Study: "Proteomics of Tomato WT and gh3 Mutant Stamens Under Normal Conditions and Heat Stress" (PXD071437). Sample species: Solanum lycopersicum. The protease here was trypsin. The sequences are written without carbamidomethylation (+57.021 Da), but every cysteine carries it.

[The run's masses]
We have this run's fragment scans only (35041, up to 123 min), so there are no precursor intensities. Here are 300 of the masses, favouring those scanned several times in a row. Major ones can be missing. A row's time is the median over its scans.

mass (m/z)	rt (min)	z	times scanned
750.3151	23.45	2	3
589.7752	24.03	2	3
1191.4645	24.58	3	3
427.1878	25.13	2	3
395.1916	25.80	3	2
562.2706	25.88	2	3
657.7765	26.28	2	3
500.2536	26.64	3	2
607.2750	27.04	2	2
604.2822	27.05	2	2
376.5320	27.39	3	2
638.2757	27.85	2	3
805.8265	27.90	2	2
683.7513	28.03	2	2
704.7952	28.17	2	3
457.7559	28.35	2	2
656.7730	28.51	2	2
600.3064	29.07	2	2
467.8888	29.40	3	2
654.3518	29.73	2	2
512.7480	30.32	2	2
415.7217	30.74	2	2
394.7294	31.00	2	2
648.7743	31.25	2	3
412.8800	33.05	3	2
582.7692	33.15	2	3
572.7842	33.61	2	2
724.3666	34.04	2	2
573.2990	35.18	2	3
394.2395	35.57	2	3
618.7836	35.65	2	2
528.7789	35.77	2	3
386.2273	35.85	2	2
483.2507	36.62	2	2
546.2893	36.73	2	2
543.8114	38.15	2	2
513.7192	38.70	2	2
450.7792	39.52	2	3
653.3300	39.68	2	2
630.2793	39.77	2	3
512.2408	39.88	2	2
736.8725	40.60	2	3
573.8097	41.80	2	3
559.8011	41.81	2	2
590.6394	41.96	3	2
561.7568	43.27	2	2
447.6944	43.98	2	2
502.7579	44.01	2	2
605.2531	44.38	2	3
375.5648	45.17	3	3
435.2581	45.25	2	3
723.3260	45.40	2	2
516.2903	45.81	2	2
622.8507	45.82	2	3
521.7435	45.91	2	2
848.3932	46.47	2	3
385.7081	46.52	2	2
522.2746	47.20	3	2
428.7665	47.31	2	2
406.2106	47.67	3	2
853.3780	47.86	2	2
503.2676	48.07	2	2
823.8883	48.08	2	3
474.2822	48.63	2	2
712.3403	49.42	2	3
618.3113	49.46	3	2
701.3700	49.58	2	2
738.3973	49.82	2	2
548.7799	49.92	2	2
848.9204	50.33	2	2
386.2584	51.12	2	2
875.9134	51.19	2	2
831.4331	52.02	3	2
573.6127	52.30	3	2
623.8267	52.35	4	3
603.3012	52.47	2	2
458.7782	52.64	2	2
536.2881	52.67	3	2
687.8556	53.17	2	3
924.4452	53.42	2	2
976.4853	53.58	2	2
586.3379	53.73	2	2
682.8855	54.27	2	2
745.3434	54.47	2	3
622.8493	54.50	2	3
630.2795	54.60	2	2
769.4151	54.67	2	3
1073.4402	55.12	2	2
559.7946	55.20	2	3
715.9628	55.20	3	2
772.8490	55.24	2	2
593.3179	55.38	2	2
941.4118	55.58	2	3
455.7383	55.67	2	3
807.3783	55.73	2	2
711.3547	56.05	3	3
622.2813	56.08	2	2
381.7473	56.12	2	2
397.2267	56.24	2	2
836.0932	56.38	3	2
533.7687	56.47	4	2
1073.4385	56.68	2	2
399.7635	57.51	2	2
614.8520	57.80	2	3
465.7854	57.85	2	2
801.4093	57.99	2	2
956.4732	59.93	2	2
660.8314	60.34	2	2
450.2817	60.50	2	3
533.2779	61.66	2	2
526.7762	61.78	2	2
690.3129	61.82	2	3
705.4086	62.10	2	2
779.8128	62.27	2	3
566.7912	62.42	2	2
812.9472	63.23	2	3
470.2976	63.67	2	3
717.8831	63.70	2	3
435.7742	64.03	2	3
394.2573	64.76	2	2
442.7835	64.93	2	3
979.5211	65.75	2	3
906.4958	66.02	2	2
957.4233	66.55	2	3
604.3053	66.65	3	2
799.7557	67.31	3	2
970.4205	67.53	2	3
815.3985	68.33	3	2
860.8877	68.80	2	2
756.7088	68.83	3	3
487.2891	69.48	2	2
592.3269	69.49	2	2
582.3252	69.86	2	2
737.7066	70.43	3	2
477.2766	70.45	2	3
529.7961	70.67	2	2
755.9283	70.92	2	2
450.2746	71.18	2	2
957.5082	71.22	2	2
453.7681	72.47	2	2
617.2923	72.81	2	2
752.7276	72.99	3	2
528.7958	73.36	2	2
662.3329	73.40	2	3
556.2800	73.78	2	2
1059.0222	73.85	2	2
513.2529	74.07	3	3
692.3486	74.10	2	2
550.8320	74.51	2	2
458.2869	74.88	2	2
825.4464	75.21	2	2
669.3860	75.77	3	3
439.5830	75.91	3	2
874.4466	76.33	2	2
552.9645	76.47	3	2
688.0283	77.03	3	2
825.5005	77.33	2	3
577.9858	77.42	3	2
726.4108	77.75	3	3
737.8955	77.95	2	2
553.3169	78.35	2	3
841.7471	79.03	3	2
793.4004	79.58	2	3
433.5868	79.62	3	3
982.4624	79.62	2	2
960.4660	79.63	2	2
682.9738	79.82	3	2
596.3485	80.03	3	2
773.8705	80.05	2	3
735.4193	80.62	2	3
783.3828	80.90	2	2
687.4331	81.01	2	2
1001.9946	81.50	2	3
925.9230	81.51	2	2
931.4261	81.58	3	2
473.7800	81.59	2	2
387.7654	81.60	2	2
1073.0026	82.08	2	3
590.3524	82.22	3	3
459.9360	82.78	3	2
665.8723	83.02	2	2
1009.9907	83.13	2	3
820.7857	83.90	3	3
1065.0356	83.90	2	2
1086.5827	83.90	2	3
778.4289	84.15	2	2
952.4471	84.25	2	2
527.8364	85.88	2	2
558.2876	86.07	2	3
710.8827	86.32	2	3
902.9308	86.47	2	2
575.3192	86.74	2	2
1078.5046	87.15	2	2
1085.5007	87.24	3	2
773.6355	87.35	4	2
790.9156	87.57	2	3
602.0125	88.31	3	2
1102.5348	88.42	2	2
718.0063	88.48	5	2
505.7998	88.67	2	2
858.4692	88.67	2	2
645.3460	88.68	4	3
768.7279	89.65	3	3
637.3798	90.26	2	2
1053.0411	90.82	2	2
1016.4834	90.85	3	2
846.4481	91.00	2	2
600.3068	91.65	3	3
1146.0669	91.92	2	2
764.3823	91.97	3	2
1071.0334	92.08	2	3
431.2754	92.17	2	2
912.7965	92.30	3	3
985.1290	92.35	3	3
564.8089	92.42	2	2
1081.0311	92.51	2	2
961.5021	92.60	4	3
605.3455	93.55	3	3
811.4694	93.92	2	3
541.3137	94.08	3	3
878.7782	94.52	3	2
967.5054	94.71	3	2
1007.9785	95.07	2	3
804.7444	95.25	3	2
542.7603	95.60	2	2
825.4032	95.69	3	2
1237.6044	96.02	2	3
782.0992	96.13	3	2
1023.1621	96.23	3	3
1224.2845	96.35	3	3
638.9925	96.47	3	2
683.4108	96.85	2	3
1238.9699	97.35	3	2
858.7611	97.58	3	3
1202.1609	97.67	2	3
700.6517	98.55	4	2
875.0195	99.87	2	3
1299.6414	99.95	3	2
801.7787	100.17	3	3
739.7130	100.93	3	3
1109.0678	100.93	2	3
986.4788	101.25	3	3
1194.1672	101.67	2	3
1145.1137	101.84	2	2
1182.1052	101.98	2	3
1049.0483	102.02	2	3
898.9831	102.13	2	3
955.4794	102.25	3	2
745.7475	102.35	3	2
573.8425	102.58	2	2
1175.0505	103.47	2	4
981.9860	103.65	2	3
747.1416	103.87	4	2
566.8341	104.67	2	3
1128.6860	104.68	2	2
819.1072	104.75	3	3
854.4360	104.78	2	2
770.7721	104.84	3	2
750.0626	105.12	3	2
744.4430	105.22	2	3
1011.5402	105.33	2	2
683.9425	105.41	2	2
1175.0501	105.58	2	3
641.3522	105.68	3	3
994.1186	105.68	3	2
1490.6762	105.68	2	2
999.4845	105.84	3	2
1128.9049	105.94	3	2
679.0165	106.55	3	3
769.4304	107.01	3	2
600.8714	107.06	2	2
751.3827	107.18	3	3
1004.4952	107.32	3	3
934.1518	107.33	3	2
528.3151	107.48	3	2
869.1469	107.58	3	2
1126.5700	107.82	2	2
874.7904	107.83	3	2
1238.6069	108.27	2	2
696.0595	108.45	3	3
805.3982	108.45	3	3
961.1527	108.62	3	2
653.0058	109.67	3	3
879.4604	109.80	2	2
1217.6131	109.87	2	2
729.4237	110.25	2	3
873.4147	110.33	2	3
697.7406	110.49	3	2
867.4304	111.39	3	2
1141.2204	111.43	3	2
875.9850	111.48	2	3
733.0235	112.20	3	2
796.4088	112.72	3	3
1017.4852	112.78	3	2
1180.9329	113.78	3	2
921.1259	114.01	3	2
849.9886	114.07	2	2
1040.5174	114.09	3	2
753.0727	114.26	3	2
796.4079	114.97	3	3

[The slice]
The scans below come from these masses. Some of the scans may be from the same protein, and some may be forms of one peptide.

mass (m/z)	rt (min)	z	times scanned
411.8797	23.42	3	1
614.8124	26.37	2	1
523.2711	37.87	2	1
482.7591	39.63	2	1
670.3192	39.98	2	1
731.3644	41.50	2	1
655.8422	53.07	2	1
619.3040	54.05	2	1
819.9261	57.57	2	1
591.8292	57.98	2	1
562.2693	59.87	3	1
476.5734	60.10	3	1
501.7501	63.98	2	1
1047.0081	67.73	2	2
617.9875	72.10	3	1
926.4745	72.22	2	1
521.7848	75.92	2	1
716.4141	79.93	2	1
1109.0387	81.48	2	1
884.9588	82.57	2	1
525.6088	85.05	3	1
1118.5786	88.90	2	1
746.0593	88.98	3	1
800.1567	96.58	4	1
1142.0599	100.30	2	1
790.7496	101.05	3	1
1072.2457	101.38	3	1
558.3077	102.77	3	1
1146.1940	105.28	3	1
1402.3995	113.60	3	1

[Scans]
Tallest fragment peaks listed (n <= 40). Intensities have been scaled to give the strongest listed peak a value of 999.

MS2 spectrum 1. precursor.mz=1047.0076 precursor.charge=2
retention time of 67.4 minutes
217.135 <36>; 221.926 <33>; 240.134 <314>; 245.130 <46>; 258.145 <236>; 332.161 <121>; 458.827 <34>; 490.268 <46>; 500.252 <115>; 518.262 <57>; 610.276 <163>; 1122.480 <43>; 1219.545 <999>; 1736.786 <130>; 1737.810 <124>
Assignments:
y11+: 1219.545
y11++: 610.276
y16+: 1736.786
b3+: 258.145
b3-H2O+: 240.134
PF-CO internal: 217.135
PF internal: 245.130
PFS internal: 332.161
PFSSV internal: 518.262
Match: ASVVPFSSVPPSEACCASIK
Confidence: tentative
Source protein: Bifunctional inhibitor/plant lipid transfer protein/seed storage helical domain-containing protein (A0A3Q7EIB2), if the peptide is right

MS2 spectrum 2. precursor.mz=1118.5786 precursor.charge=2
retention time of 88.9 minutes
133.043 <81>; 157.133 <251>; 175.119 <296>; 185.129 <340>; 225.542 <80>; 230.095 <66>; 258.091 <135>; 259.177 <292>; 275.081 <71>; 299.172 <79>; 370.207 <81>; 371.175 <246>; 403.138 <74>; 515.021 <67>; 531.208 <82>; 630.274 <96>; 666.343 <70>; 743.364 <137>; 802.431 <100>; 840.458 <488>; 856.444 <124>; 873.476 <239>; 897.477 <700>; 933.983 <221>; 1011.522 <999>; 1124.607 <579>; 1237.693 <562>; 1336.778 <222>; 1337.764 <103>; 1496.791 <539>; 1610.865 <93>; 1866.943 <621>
Assignments:
y1+: 175.119
y8+: 840.458
y9+: 897.477
y10+: 1011.522
y11+: 1124.607
y12+: 1237.693
y14+: 1496.791
y17+: 1866.943
y17++: 933.983
b2+: 185.129
b4+: 370.207
a2+: 157.133
PC-CO internal: 230.095
PC internal: 258.091
LGQ internal: 299.172
PCL internal: 371.175
PCLC internal: 531.208
PCLCV internal: 630.274
Imm-C(cam): 133.043
Match: ALGQPCLCVLINGPPISGVDR
Confidence: confident
Source protein: Bifunctional inhibitor/plant lipid transfer protein/seed storage helical domain-containing protein (A0A3Q7EIB2)

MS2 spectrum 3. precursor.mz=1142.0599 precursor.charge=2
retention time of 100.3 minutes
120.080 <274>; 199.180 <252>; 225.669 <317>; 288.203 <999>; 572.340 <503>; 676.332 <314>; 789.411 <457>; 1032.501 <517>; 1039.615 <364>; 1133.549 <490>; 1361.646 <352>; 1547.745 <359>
Assignments:
y2+: 288.203
y6+: 676.332
y7+: 789.411
y10+: 1032.501
y11+: 1133.549
y13+: 1361.646
y15+: 1547.745
a2+: 199.180
Imm-F: 120.080
Match: LLGASFFDADLTGADLSDADLR
Confidence: fairly confident
Source protein: Thylakoid lumenal 15 kDa protein 1, chloroplastic (A0A3Q7H0S6)

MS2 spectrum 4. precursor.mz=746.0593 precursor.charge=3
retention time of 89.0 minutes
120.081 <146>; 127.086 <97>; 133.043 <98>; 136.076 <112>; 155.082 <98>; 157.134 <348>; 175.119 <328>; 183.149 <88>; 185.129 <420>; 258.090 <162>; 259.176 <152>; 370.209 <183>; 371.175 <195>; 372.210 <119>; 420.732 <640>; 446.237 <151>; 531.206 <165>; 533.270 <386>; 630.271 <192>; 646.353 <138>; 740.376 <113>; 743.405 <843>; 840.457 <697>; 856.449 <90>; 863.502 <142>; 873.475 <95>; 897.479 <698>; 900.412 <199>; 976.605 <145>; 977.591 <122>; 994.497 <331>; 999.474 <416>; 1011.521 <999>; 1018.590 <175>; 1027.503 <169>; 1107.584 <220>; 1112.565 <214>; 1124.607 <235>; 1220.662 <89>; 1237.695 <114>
The same neutral mass as scan 2, at another charge and at about the same time. Shared peaks include scan 2's b2+, b4+, y1+, y8+, y9+, y10+, y11+ and y12+.
Assignments:
y1+: 175.119
y4+: 446.237
y5+: 533.270
y6+: 646.353
y7+: 743.405
y7++: 372.210
y8+: 840.457
y8++: 420.732
y9+: 897.479
y10+: 1011.521
y11+: 1124.607
y12+: 1237.695
b2+: 185.129
b4+: 370.209
b7+: 740.376
b8+: 900.412
b9+: 999.474
b10+: 1112.565
y10-NH3+: 994.497
y11-NH3+: 1107.584
y12-NH3+: 1220.662
a2+: 157.134
GP-CO internal: 127.086
GP internal: 155.082
PC internal: 258.090
PCL internal: 371.175
PCLC internal: 531.206
PCLCV internal: 630.271
Imm-C(cam): 133.043
Match: ALGQPCLCVLINGPPISGVDR
Confidence: confident
Source protein: Bifunctional inhibitor/plant lipid transfer protein/seed storage helical domain-containing protein (A0A3Q7EIB2)

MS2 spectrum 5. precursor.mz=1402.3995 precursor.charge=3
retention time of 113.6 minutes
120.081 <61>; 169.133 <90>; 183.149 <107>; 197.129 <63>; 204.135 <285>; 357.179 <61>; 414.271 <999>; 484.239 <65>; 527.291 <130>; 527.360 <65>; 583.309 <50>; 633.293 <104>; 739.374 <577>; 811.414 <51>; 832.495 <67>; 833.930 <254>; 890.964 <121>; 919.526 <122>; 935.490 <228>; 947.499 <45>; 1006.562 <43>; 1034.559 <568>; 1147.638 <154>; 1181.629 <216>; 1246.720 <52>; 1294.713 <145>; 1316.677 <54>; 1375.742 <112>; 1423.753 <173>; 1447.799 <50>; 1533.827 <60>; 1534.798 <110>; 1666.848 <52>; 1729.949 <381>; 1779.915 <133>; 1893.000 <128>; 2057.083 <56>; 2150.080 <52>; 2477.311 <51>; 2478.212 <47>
Assignments:
y2+: 204.135
y4+: 414.271
y5+: 527.360
y8+: 832.495
y9+: 919.526
y11+: 1147.638
y12+: 1246.720
y13+: 1375.742
y15+: 1533.827
y17+: 1729.949
y21+: 2150.080
b5+: 527.291
b7+: 739.374
b9+: 935.490
b10+: 1034.559
b11+: 1181.629
b12+: 1294.713
b13+: 1423.753
b15+: 1666.848
b15++: 833.930
b16+: 1779.915
b17+: 1893.000
a10+: 1006.562
PV-CO internal: 169.133
PV internal: 197.129
LEN internal: 357.179
PVSAE internal: 484.239
PVSAEV internal: 583.309
Imm-F: 120.081
Match: AAIRDPDPVVFLENELLYGESFPVSAEVLDSSFALPIGK
Confidence: confident
Source protein: Pyruvate dehydrogenase E1 component subunit beta (A0A3Q7FMY7)

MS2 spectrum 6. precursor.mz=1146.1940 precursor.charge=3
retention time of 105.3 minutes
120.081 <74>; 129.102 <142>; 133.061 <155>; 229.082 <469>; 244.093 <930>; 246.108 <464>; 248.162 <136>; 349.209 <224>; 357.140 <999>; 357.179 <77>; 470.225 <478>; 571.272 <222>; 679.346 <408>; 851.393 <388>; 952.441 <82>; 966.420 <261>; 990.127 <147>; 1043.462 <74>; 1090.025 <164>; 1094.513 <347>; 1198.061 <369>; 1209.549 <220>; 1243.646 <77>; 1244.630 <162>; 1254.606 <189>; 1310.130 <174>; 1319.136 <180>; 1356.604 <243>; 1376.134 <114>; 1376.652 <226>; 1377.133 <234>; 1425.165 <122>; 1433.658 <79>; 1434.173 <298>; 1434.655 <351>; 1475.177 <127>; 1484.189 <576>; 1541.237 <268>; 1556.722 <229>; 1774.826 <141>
Assignments:
y2+: 248.162
y3+: 349.209
y6+: 679.346
y8+: 851.393
y9+: 966.420
y10+: 1094.513
y11+: 1209.549
y12+: 1356.604
y14+: 1556.722
y16+: 1774.826
y17++: 952.441
y19++: 1090.025
y21++: 1198.061
y22++: 1254.606
y24++: 1376.134
y25++: 1433.658
y26++: 1484.189
b2+: 229.082
b3+: 357.140
b4+: 470.225
b5+: 571.272
y1-H2O+: 129.102
y23-NH3++: 1310.130
y26-H2O++: 1475.177
DQ internal: 244.093
DQL internal: 357.179
Imm-F: 120.081
Match: [Acetyl]-ADQLTDDQISEFKEAFSLFDKDGDGCITTK
Confidence: confident
Source protein: Calmodulin 5 (CaM3, K4DI20)

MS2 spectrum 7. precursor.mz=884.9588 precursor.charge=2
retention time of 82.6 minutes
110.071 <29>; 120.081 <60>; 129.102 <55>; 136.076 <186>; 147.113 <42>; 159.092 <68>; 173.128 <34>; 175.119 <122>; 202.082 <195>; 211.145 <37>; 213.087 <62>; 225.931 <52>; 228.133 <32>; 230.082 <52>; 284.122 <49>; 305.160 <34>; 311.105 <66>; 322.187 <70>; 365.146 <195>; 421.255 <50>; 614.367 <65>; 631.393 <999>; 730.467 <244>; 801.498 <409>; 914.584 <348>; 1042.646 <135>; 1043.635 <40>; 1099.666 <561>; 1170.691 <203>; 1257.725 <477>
Assignments:
y1+: 175.119
y2+: 322.187
y3+: 421.255
y5+: 631.393
y6+: 730.467
y7+: 801.498
y8+: 914.584
y9+: 1042.646
y10+: 1099.666
y11+: 1170.691
y12+: 1257.725
b2+: 202.082
b3+: 365.146
y2-NH3+: 305.160
y5-NH3+: 614.367
PI internal: 211.145
YM[Oxidation] internal: 311.105
Imm-F: 120.081
Imm-Y: 136.076
Match: SNYM[Oxidation]SAGQIAVPIVFR
Confidence: confident
Source protein: Pyruvate dehydrogenase E1 component subunit beta (A0A3Q7FMY7)

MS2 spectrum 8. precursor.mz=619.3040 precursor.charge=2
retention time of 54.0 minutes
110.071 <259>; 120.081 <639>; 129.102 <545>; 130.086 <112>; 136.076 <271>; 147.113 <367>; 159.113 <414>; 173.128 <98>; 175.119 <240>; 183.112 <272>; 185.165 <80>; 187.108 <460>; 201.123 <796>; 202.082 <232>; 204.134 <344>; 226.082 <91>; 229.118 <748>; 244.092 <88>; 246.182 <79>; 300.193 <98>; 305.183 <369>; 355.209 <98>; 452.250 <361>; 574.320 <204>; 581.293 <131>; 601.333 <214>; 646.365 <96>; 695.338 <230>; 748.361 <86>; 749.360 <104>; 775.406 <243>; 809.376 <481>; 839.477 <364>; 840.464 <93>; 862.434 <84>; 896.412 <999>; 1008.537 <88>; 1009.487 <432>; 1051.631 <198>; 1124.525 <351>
Assignments:
y1+: 147.113
y2+: 204.134
y3+: 305.183
y4+: 452.250
y5+: 581.293
y6+: 695.338
y7+: 809.376
y8+: 896.412
y9+: 1009.487
y10+: 1124.525
b2+: 229.118
y1-H2O+: 129.102
y1-NH3+: 130.086
y2-NH3+: 187.108
a2+: 201.123
SN internal: 202.082
NE-H2O internal: 226.082
NE internal: 244.092
Imm-F: 120.081
Match: LDLSNNEFTGK
Confidence: confident
Source protein: Leucine-rich repeat-containing N-terminal plant-type domain-containing protein (LOC101267314, A0A3Q7GLS4)

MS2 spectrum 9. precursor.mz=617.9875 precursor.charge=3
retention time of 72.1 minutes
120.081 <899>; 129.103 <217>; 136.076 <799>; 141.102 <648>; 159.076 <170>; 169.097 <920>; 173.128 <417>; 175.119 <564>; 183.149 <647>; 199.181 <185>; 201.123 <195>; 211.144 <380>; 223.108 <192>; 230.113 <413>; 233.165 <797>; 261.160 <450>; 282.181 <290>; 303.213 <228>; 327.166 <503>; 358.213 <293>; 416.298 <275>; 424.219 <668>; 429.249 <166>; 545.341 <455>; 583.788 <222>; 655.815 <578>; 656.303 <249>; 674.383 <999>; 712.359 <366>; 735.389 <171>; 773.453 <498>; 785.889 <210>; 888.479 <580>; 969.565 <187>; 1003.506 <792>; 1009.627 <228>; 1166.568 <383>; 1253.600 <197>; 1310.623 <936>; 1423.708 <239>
Assignments:
y1+: 175.119
y2+: 303.213
y3+: 416.298
y4+: 545.341
y5+: 674.383
y6+: 773.453
y7+: 888.479
y8+: 1003.506
y9+: 1166.568
y9++: 583.788
y10+: 1253.600
y11+: 1310.623
y11++: 655.815
y12+: 1423.708
y12++: 712.359
y13++: 785.889
b2+: 169.097
b3+: 282.181
b4+: 429.249
a2+: 141.102
PI-CO internal: 183.149
PI internal: 211.144
IF-CO internal: 233.165
IF internal: 261.160
PIF internal: 358.213
Imm-F: 120.081
Imm-Y: 136.076
Match: APIFLGSYDDVEEIKR
Confidence: confident
Source protein: Fructose-1,6-bisphosphatase, cytosolic (LOC101262700, A0A3Q7JAE3)

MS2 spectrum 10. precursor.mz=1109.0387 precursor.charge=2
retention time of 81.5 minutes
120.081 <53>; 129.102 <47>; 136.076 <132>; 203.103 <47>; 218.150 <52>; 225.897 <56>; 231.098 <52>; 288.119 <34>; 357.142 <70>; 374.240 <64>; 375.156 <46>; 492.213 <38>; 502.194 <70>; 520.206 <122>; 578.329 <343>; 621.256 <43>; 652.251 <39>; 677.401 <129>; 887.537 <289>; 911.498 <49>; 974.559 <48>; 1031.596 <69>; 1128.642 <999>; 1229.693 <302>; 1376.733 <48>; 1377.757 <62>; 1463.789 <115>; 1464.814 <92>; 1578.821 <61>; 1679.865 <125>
Assignments:
y2+: 218.150
y4+: 374.240
y6+: 578.329
y7+: 677.401
y9+: 887.537
y10+: 974.559
y11+: 1031.596
y12+: 1128.642
y13+: 1229.693
y15+: 1463.789
y16+: 1578.821
y17+: 1679.865
b2+: 231.098
b3+: 288.119
b4+: 375.156
y1-H2O+: 129.102
b4-H2O+: 357.142
b5-H2O+: 520.206
b6-H2O+: 621.256
a2+: 203.103
Imm-F: 120.081
Imm-Y: 136.076
Match: TEGSYTDSFTPGSPIVGFGVAK
Confidence: confident
Source protein: Enoyl reductase (ER) domain-containing protein (LOC101248372, A0A3Q7JE01)

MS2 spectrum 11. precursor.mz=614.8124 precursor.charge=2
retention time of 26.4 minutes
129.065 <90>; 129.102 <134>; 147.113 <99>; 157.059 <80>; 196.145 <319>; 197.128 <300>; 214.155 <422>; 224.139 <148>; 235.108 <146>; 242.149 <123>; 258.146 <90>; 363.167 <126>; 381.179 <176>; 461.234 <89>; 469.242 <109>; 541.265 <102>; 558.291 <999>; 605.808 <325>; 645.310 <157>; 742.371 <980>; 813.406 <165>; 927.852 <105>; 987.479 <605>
Assignments:
y1+: 147.113
y4+: 461.234
y5+: 558.291
y6+: 645.310
y7+: 742.371
y8+: 813.406
y10+: 987.479
b2+: 242.149
y1-H2O+: 129.102
y2-H2O+: 258.146
y5-NH3+: 541.265
b2-H2O+: 224.139
b5-H2O+: 469.242
a2+: 214.155
precursor-H2O++: 605.808
Match: QLSSAPSPGQEK
Confidence: confident
Source protein: AB hydrolase-1 domain-containing protein (LOC101256939, A0A3Q7JP92)

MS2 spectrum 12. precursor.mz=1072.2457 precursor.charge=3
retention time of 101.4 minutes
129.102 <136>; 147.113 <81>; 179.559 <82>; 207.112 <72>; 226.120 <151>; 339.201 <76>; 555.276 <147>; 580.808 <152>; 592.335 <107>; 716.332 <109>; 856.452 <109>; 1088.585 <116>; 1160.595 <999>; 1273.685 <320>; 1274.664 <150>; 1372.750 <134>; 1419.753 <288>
Assignments: none made
Match: no reliable match

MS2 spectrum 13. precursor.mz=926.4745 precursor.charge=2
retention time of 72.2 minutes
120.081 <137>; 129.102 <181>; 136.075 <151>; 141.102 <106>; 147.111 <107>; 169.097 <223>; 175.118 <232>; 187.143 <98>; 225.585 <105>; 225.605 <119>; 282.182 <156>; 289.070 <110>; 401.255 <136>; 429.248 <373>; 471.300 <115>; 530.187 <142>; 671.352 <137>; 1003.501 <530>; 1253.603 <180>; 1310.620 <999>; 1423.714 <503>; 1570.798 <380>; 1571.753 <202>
Same neutral mass as scan 9, in a different charge state and at about the same time. The peaks in common include scan 9's b2+, b3+, b4+, y1+, y8+, y10+, y11+ and y12+.
Assignments:
y1+: 175.118
y8+: 1003.501
y10+: 1253.603
y11+: 1310.620
y12+: 1423.714
y13+: 1570.798
b2+: 169.097
b3+: 282.182
b4+: 429.248
a2+: 141.102
a4+: 401.255
Imm-F: 120.081
Imm-Y: 136.075
Match: APIFLGSYDDVEEIKR
Confidence: fairly confident
Source protein: Fructose-1,6-bisphosphatase, cytosolic (LOC101262700, A0A3Q7JAE3)

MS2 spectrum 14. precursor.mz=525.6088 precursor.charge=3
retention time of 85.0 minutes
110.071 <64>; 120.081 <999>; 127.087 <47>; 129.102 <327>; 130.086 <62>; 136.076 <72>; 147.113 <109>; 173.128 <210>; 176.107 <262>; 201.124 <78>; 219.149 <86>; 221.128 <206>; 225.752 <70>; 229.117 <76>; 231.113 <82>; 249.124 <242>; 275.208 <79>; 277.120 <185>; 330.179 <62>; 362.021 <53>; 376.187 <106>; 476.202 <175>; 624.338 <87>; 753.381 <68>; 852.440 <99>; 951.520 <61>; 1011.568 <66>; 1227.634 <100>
Assignments:
y1+: 147.113
y2+: 275.208
y5+: 624.338
y6+: 753.381
y7+: 852.440
y8+: 951.520
y10+: 1227.634
b2+: 249.124
y1-H2O+: 129.102
y1-NH3+: 130.086
b2-H2O+: 231.113
b3-H2O+: 330.179
a2+: 221.128
TV-CO internal: 173.128
TV internal: 201.124
EV internal: 229.117
FE internal: 277.120
VFE internal: 376.187
Imm-F: 120.081
Match: FTVFEVVEFSDKK
Confidence: confident
Source protein: Leucine-rich repeat-containing N-terminal plant-type domain-containing protein (LOC101267314, A0A3Q7GLS4)

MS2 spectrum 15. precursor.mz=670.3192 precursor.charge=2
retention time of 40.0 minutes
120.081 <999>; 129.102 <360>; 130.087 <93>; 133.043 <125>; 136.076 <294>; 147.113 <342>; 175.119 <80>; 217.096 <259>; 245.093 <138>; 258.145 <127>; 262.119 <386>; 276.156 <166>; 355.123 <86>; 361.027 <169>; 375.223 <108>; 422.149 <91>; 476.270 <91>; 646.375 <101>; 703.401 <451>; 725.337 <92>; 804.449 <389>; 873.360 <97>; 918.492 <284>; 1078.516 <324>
Assignments:
y1+: 147.113
y2+: 276.156
y3+: 375.223
y6+: 646.375
y7+: 703.401
y8+: 804.449
y9+: 918.492
y10+: 1078.516
b2+: 262.119
b3+: 422.149
y1-H2O+: 129.102
y1-NH3+: 130.087
y2-H2O+: 258.145
b2-NH3+: 245.093
Imm-F: 120.081
Imm-C(cam): 133.043
Match: FNCNTGGTLVEK
Confidence: confident
Source protein: Gfo/Idh/MocA-like oxidoreductase N-terminal domain-containing protein (LOC101260461, A0A3Q7HUQ0)

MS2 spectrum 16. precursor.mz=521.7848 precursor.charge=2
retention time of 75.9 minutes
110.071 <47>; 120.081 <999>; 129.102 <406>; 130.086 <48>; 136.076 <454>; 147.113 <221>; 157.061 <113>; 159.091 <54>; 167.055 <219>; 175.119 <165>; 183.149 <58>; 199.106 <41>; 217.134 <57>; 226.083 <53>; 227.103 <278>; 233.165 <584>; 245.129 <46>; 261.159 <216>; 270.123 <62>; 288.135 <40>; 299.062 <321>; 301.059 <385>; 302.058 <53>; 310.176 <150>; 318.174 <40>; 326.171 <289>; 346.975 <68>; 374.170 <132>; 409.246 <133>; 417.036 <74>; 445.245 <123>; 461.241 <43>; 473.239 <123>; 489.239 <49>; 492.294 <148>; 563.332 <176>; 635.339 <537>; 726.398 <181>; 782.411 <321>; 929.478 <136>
Assignments:
y1+: 147.113
y2+: 310.176
y3+: 409.246
y5+: 635.339
y5++: 318.174
y6+: 782.411
y7+: 929.478
b2+: 261.159
y1-H2O+: 129.102
y1-NH3+: 130.086
a2+: 233.165
PE-CO internal: 199.106
FP-CO internal: 217.134
PE internal: 227.103
FP internal: 245.129
PEV internal: 326.171
FPE internal: 374.170
FPEV internal: 473.239
Imm-F: 120.081
Imm-Y: 136.076
Match: IFFPEVYK
Confidence: confident
Source protein: Sugar transporter 18 (STP18, K4DBS0)

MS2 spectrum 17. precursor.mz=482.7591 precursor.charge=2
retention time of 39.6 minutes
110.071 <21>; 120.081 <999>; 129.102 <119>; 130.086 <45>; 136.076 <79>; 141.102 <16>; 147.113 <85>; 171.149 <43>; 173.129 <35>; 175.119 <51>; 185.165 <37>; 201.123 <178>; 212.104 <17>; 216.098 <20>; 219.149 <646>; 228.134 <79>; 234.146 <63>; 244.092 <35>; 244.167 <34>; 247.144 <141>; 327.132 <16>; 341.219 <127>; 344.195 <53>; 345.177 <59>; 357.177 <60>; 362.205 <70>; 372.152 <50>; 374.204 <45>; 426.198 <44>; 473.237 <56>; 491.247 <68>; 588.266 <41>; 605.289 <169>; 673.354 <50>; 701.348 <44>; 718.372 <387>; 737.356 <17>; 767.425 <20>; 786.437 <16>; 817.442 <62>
Assignments:
y1+: 147.113
y2+: 234.146
y3+: 362.205
y4+: 491.247
y5+: 605.289
y6+: 718.372
y7+: 817.442
b2+: 247.144
y1-H2O+: 129.102
y1-NH3+: 130.086
y3-H2O+: 344.195
y3-NH3+: 345.177
y4-H2O+: 473.237
y5-NH3+: 588.266
y6-NH3+: 701.348
a2+: 219.149
QS internal: 216.098
LN internal: 228.134
NE internal: 244.092
LNE internal: 357.177
NEQ internal: 372.152
Imm-F: 120.081
Match: FVLNEQSK
Confidence: confident
Source protein: Fructose-1,6-bisphosphatase, cytosolic (LOC101262700, A0A3Q7JAE3)

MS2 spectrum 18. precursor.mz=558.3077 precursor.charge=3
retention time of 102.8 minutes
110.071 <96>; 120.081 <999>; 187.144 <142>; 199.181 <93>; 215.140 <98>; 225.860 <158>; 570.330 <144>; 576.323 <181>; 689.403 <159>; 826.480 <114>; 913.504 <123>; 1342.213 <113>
Assignments:
y5+: 576.323
y6+: 689.403
y8+: 913.504
y10++: 570.330
TI-CO internal: 187.144
TI internal: 215.140
Imm-H: 110.071
Imm-F: 120.081
Match: GDFTILLSHIVLGCK
Confidence: fairly confident
Source protein: Fructose-1,6-bisphosphatase, cytosolic (LOC101262700, A0A3Q7JAE3)

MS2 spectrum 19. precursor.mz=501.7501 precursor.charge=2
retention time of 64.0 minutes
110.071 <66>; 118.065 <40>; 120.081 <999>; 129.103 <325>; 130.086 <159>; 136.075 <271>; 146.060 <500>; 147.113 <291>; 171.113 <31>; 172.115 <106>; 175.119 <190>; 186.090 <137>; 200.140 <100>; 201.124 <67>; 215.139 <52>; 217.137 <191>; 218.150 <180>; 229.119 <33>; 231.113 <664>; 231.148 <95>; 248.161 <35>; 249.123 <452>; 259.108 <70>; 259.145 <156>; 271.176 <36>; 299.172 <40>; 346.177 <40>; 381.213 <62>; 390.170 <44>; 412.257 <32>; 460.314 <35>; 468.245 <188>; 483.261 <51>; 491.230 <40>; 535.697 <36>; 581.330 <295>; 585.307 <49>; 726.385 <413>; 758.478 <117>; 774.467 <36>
Assignments: none made
Match: no reliable match

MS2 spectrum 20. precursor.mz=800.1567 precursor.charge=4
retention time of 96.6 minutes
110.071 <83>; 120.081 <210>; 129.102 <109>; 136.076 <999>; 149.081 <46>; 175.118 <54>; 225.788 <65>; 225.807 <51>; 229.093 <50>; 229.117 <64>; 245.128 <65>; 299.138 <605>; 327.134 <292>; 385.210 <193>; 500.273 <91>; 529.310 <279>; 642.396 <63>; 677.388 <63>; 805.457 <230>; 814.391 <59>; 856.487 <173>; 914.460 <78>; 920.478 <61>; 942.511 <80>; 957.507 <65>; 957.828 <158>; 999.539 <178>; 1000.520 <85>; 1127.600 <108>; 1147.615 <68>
Assignments:
y1+: 175.118
y5+: 529.310
y6+: 642.396
y7+: 805.457
y8+: 942.511
y9+: 999.539
y9++: 500.273
y10+: 1127.600
y12++: 677.388
y26+++: 957.507
b2+: 327.134
y2-NH3+: 245.128
a2+: 299.138
NN internal: 229.093
DL internal: 229.117
Imm-H: 110.071
Imm-F: 120.081
Imm-Y: 136.076
Match: YYLNNFVDGTKQDAVDLLQGHYIPAVSR isolated at M+1
Confidence: fairly confident

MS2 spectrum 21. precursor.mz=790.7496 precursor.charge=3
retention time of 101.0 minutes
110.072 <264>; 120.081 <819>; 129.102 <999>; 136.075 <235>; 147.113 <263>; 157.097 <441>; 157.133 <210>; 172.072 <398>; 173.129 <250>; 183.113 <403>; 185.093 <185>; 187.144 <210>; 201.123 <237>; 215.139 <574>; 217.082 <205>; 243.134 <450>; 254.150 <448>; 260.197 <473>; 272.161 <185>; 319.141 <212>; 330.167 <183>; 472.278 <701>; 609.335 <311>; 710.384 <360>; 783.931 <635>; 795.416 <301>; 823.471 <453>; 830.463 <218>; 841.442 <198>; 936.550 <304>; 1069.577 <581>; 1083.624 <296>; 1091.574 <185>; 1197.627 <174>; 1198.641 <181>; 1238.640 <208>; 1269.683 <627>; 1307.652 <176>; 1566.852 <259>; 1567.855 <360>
Assignments:
y1+: 147.113
y2+: 260.197
y4+: 472.278
y5+: 609.335
y6+: 710.384
y7+: 823.471
y8+: 936.550
y9+: 1083.624
y11+: 1269.683
y14+: 1566.852
y14++: 783.931
y15++: 841.442
b2+: 157.097
a2+: 129.102
NG internal: 172.072
SL-CO internal: 173.129
SL-H2O internal: 183.113
PS internal: 185.093
TL-CO internal: 187.144
SL internal: 201.123
TL internal: 215.139
NGF internal: 319.141
TLD internal: 330.167
Imm-H: 110.072
Imm-F: 120.081
y14+ isotope: 1567.855
Match: GVNGFTLDPSLGEFILTHPDIK
Confidence: confident
Source protein: Fructose-1,6-bisphosphatase, cytosolic (LOC101262700, A0A3Q7JAE3)

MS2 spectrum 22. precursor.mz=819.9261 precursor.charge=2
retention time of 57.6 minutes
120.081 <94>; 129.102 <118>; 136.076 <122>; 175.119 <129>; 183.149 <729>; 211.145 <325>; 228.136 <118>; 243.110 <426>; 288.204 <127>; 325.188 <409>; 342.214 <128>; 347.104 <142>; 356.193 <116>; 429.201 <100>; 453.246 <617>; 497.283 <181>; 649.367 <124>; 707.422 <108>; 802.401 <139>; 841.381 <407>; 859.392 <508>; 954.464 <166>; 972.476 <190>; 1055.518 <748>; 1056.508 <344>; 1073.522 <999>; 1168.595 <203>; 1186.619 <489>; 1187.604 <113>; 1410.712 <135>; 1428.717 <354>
Assignments: none made
Match: none found

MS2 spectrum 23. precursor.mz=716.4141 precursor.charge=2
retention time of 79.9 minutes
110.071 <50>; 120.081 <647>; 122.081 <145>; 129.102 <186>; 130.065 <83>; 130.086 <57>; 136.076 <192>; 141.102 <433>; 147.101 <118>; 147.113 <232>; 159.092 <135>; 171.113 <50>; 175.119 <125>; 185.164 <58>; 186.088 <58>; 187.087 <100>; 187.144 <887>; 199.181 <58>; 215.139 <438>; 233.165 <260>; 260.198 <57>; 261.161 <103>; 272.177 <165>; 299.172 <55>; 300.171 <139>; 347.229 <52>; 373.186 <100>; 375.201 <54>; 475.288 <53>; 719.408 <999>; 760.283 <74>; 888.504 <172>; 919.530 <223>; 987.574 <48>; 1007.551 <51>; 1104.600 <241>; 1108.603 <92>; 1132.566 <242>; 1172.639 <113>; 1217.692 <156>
Assignments:
y1+: 147.113
y2+: 260.198
y3+: 347.229
y4+: 475.288
y6+: 719.408
y8+: 919.530
y10+: 1104.600
y11+: 1217.692
b2+: 215.139
b11+: 1172.639
y1-H2O+: 129.102
y1-NH3+: 130.086
a2+: 187.144
LG internal: 171.113
GQ internal: 186.088
LGQ internal: 299.172
PFQ internal: 373.186
Imm-F: 120.081
Match: TILGQSIPFQSLK
Confidence: confident
Source protein: Inosine triphosphate pyrophosphatase (A0A3Q7J3W4)

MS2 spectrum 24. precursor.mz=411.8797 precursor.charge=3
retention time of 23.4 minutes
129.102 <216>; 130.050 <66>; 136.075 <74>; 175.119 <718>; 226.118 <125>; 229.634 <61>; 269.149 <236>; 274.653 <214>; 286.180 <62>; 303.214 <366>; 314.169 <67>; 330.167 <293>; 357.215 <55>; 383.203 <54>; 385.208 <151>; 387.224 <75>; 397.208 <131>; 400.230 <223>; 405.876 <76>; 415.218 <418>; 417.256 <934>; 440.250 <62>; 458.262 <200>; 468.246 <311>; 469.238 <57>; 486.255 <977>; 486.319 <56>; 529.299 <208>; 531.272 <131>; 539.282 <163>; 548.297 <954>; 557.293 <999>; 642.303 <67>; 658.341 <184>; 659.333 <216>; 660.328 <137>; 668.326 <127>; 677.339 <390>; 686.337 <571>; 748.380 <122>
Assignments: none made
Match: none found

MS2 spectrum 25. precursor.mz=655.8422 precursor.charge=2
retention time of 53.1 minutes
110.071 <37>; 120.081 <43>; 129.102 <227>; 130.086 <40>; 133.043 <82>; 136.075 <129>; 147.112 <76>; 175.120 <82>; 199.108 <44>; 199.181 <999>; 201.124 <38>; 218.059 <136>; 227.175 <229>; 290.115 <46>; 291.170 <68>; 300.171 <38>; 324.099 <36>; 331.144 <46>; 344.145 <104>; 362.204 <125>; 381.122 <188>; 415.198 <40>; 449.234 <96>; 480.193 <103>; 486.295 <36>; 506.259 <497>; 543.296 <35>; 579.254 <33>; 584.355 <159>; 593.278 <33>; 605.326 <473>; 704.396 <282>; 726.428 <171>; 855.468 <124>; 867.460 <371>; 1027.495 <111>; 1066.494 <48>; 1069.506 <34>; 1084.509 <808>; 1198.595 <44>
Assignments:
y1+: 147.112
y3+: 291.170
y4+: 362.204
y5+: 449.234
y6+: 506.259
y7+: 605.326
y8+: 704.396
y9+: 867.460
y10+: 1027.495
y11+: 1084.509
b2+: 227.175
y1-H2O+: 129.102
y1-NH3+: 130.086
y11-H2O+: 1066.494
a2+: 199.181
GC internal: 218.059
CY internal: 324.099
IGC internal: 331.144
GCY internal: 381.122
GCYV internal: 480.193
Imm-C(cam): 133.043
Imm-Y: 136.075
Match: LIGCYVVGSAGSK
Confidence: confident
Source protein: Enoyl reductase (ER) domain-containing protein (LOC101248372, A0A3Q7JE01)
Likely interfering peptide: LDDLEAAPAAVAR (2+), giving y1+ 175.120, b3+ 344.145, y6+ 584.355, y8+ 726.428, y9+ 855.468

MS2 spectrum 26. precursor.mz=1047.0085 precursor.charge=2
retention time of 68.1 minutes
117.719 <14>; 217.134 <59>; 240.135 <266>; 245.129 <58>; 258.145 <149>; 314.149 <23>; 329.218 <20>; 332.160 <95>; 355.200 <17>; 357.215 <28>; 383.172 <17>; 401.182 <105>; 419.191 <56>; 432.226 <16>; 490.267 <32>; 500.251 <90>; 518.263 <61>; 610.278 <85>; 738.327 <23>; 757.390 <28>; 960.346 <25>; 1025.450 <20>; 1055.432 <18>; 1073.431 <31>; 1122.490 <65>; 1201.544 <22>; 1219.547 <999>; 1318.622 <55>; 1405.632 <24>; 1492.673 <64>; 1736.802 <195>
Assignments:
y6+: 738.327
y9+: 1025.450
y10+: 1122.490
y11+: 1219.547
y11++: 610.278
y12+: 1318.622
y13+: 1405.632
y14+: 1492.673
y16+: 1736.802
b3+: 258.145
b4+: 357.215
y3-H2O+: 329.218
y11-H2O+: 1201.544
b3-H2O+: 240.135
b8-H2O+: 757.390
PF-CO internal: 217.134
PF internal: 245.129
PFS-H2O internal: 314.149
PFS internal: 332.160
PFSS internal: 419.191
PFSSV internal: 518.263
Match: ASVVPFSSVPPSEACCASIK
Confidence: fairly confident
Source protein: Bifunctional inhibitor/plant lipid transfer protein/seed storage helical domain-containing protein (A0A3Q7EIB2)

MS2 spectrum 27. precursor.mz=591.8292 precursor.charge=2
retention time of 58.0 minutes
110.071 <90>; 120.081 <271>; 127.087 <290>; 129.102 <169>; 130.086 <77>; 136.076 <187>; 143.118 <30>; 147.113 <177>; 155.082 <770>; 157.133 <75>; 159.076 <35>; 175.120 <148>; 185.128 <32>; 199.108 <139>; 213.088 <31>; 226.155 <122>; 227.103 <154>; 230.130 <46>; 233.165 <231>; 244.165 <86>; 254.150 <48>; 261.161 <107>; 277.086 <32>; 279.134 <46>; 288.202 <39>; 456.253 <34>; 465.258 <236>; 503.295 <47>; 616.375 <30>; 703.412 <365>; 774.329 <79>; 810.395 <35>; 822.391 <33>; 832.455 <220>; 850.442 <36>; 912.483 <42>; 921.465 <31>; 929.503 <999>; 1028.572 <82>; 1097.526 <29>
Assignments:
y1+: 175.120
y2+: 288.202
y4+: 503.295
y5+: 616.375
y6+: 703.412
y7+: 832.455
y8+: 929.503
y8++: 465.258
y9+: 1028.572
b2+: 155.082
b3+: 254.150
y8-NH3+: 912.483
y8-H2O++: 456.253
a2+: 127.087
a3+: 226.155
PE-CO internal: 199.108
PE internal: 227.103
Match: GPVPESITNLR
Confidence: confident
Source protein: Leucine-rich repeat-containing N-terminal plant-type domain-containing protein (LOC101267314, A0A3Q7GLS4)

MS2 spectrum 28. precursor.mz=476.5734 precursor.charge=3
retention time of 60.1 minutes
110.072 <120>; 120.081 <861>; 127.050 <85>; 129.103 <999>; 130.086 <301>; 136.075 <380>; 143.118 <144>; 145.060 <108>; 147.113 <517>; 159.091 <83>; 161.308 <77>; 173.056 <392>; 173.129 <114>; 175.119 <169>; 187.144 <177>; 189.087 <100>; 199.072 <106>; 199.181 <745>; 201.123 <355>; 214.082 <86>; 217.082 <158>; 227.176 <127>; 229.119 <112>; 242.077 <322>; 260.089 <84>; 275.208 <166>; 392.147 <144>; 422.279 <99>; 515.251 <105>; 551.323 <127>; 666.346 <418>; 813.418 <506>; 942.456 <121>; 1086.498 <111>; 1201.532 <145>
Assignments:
y1+: 147.113
y2+: 275.208
y3+: 422.279
y4+: 551.323
y5+: 666.346
y6+: 813.418
y7+: 942.456
y8++: 515.251
y9+: 1086.498
y10+: 1201.532
b2+: 227.176
y1-H2O+: 129.103
y1-NH3+: 130.086
a2+: 199.181
GS-H2O internal: 127.050
GS internal: 145.060
DG internal: 173.056
SE-CO internal: 189.087
SE-H2O internal: 199.072
LD-CO internal: 201.123
SE internal: 217.082
LD internal: 229.119
DGS-H2O internal: 242.077
DGS internal: 260.089
EFD internal: 392.147
Imm-F: 120.081
Match: ILDGSEFDEFKK
Confidence: confident
Source protein: methylcrotonoyl-CoA carboxylase (LOC101262668, A0A3Q7ESD1)

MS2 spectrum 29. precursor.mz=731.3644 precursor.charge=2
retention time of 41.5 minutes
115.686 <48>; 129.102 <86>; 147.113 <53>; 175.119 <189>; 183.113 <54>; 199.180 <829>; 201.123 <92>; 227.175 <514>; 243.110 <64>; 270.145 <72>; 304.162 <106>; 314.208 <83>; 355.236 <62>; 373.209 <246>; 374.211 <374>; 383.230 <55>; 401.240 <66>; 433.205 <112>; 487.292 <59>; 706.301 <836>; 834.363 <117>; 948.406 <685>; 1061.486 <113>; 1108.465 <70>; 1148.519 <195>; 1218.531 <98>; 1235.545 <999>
Assignments: none made
Match: unassigned

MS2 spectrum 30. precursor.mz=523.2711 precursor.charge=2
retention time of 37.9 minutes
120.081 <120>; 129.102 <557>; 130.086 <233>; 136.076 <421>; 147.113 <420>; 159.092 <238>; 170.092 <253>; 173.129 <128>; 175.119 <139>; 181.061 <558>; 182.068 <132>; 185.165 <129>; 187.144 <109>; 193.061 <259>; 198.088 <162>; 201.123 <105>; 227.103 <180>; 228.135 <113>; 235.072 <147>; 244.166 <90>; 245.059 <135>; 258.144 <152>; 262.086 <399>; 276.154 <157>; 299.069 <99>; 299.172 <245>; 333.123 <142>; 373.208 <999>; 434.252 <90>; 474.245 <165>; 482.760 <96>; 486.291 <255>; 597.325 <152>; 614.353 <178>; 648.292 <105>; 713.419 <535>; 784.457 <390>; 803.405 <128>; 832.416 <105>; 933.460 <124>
Assignments:
y1+: 147.113
y2+: 276.154
y3+: 373.208
y4+: 486.291
y5+: 614.353
y6+: 713.419
y7+: 784.457
b2+: 262.086
b3+: 333.123
y1-H2O+: 129.102
y1-NH3+: 130.086
y2-H2O+: 258.144
y5-NH3+: 597.325
b2-CH4SO+: 198.088
b2-NH3+: 245.059
PE internal: 227.103
VQ internal: 228.135
AVQ internal: 299.172
Match: NM[Oxidation]AVQLPEK
Confidence: confident
Source protein: Bifunctional inhibitor/plant lipid transfer protein/seed storage helical domain-containing protein (A0A3Q7EIB2)

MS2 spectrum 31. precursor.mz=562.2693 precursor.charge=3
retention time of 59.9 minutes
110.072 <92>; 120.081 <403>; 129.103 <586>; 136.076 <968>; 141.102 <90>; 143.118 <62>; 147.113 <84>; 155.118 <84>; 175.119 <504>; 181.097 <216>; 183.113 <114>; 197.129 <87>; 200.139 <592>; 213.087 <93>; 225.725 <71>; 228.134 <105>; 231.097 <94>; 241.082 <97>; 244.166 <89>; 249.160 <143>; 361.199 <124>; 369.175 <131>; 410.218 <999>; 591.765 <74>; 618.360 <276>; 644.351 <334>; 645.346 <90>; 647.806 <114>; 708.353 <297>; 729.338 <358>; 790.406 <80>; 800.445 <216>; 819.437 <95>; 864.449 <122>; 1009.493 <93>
Assignments:
y1+: 175.119
y6+: 819.437
y6++: 410.218
y10++: 647.806
y11++: 729.338
b2+: 228.134
a2+: 200.139
DP internal: 213.087
Imm-Y: 136.076
Match: NLYLSCDPYMRPR
Confidence: tentative
Source protein: Enoyl reductase (ER) domain-containing protein (LOC101248372, A0A3Q7JE01), if the peptide is right

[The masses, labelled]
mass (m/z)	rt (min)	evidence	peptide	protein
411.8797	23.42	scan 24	unlabelled	-
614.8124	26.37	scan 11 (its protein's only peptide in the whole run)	QLSSAPSPGQEK	AB hydrolase-1 domain-containing protein (A0A3Q7JP92) (rests on one peptide)
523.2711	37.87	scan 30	NM[Oxidation]AVQLPEK	Bifunctional inhibitor/plant lipid transfer protein/seed storage helical domain-containing protein (A0A3Q7EIB2)
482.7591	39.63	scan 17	FVLNEQSK	Fructose-1,6-bisphosphatase, cytosolic (A0A3Q7JAE3)
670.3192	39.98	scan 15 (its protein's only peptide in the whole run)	FNCNTGGTLVEK	Gfo/Idh/MocA-like oxidoreductase N-terminal domain-containing protein (A0A3Q7HUQ0) (rests on one peptide)
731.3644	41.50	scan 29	unlabelled	-
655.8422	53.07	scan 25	LIGCYVVGSAGSK	Enoyl reductase (ER) domain-containing protein (A0A3Q7JE01)
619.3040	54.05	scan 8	LDLSNNEFTGK	Leucine-rich repeat-containing N-terminal plant-type domain-containing protein (A0A3Q7GLS4)
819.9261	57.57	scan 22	unlabelled	-
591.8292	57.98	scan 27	GPVPESITNLR	Leucine-rich repeat-containing N-terminal plant-type domain-containing protein (A0A3Q7GLS4)
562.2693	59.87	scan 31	NLYLSCDPYMRPR (uncertain)	Enoyl reductase (ER) domain-containing protein (A0A3Q7JE01), if the peptide is right
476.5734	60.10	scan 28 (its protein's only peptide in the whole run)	ILDGSEFDEFKK	methylcrotonoyl-CoA carboxylase (A0A3Q7ESD1) (rests on one peptide)
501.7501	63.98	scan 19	unlabelled	-
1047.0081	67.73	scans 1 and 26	ASVVPFSSVPPSEACCASIK	Bifunctional inhibitor/plant lipid transfer protein/seed storage helical domain-containing protein (A0A3Q7EIB2)
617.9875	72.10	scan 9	APIFLGSYDDVEEIKR	Fructose-1,6-bisphosphatase, cytosolic (A0A3Q7JAE3)
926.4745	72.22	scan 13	APIFLGSYDDVEEIKR	Fructose-1,6-bisphosphatase, cytosolic (A0A3Q7JAE3)
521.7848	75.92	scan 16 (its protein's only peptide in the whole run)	IFFPEVYK	STP18 (rests on one peptide)
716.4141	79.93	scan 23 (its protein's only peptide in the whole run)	TILGQSIPFQSLK	Inosine triphosphate pyrophosphatase (A0A3Q7J3W4) (rests on one peptide)
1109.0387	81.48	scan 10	TEGSYTDSFTPGSPIVGFGVAK	Enoyl reductase (ER) domain-containing protein (A0A3Q7JE01)
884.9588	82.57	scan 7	SNYM[Oxidation]SAGQIAVPIVFR	Pyruvate dehydrogenase E1 component subunit beta (A0A3Q7FMY7)
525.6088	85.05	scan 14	FTVFEVVEFSDKK	Leucine-rich repeat-containing N-terminal plant-type domain-containing protein (A0A3Q7GLS4)
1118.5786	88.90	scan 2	ALGQPCLCVLINGPPISGVDR	Bifunctional inhibitor/plant lipid transfer protein/seed storage helical domain-containing protein (A0A3Q7EIB2)
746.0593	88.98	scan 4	ALGQPCLCVLINGPPISGVDR	Bifunctional inhibitor/plant lipid transfer protein/seed storage helical domain-containing protein (A0A3Q7EIB2)
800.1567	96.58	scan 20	YYLNNFVDGTKQDAVDLLQGHYIPAVSR isolated at M+1	-
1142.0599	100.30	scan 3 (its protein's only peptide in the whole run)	LLGASFFDADLTGADLSDADLR	Thylakoid lumenal 15 kDa protein 1, chloroplastic (A0A3Q7H0S6) (rests on one peptide)
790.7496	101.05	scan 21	GVNGFTLDPSLGEFILTHPDIK	Fructose-1,6-bisphosphatase, cytosolic (A0A3Q7JAE3)
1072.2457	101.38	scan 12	unlabelled	-
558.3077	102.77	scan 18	GDFTILLSHIVLGCK	Fructose-1,6-bisphosphatase, cytosolic (A0A3Q7JAE3)
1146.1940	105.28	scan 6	[Acetyl]-ADQLTDDQISEFKEAFSLFDKDGDGCITTK	CaM3
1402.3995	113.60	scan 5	AAIRDPDPVVFLENELLYGESFPVSAEVLDSSFALPIGK	Pyruvate dehydrogenase E1 component subunit beta (A0A3Q7FMY7)

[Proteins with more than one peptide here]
- Scans 2, 4, 26 and 30: 3 peptides of Bifunctional inhibitor/plant lipid transfer protein/seed storage helical domain-containing protein (A0A3Q7EIB2). These scans cover residues 44-93 of its 321 residues. Scan 1 may belong here too.
- Scans 5 and 7: 2 peptides of Pyruvate dehydrogenase E1 component subunit beta (A0A3Q7FMY7). These scans cover residues 191-206 and 314-352 of its 381 residues.
- Scans 8, 14 and 27: 3 peptides of Leucine-rich repeat-containing N-terminal plant-type domain-containing protein (LOC101267314, A0A3Q7GLS4). These scans cover residues 127-137, 190-200 and 288-300 of its 411 residues.
- Scans 9, 13, 17, 18 and 21: 4 peptides of Fructose-1,6-bisphosphatase, cytosolic (LOC101262700, A0A3Q7JAE3). These scans cover residues 18-25, 31-45, 183-204 and 317-332 of its 340 residues.
- Scans 10 and 25: 2 peptides of Enoyl reductase (ER) domain-containing protein (LOC101248372, A0A3Q7JE01). These scans cover residues 63-84 and 176-188 of its 343 residues. Scan 31 may belong here too.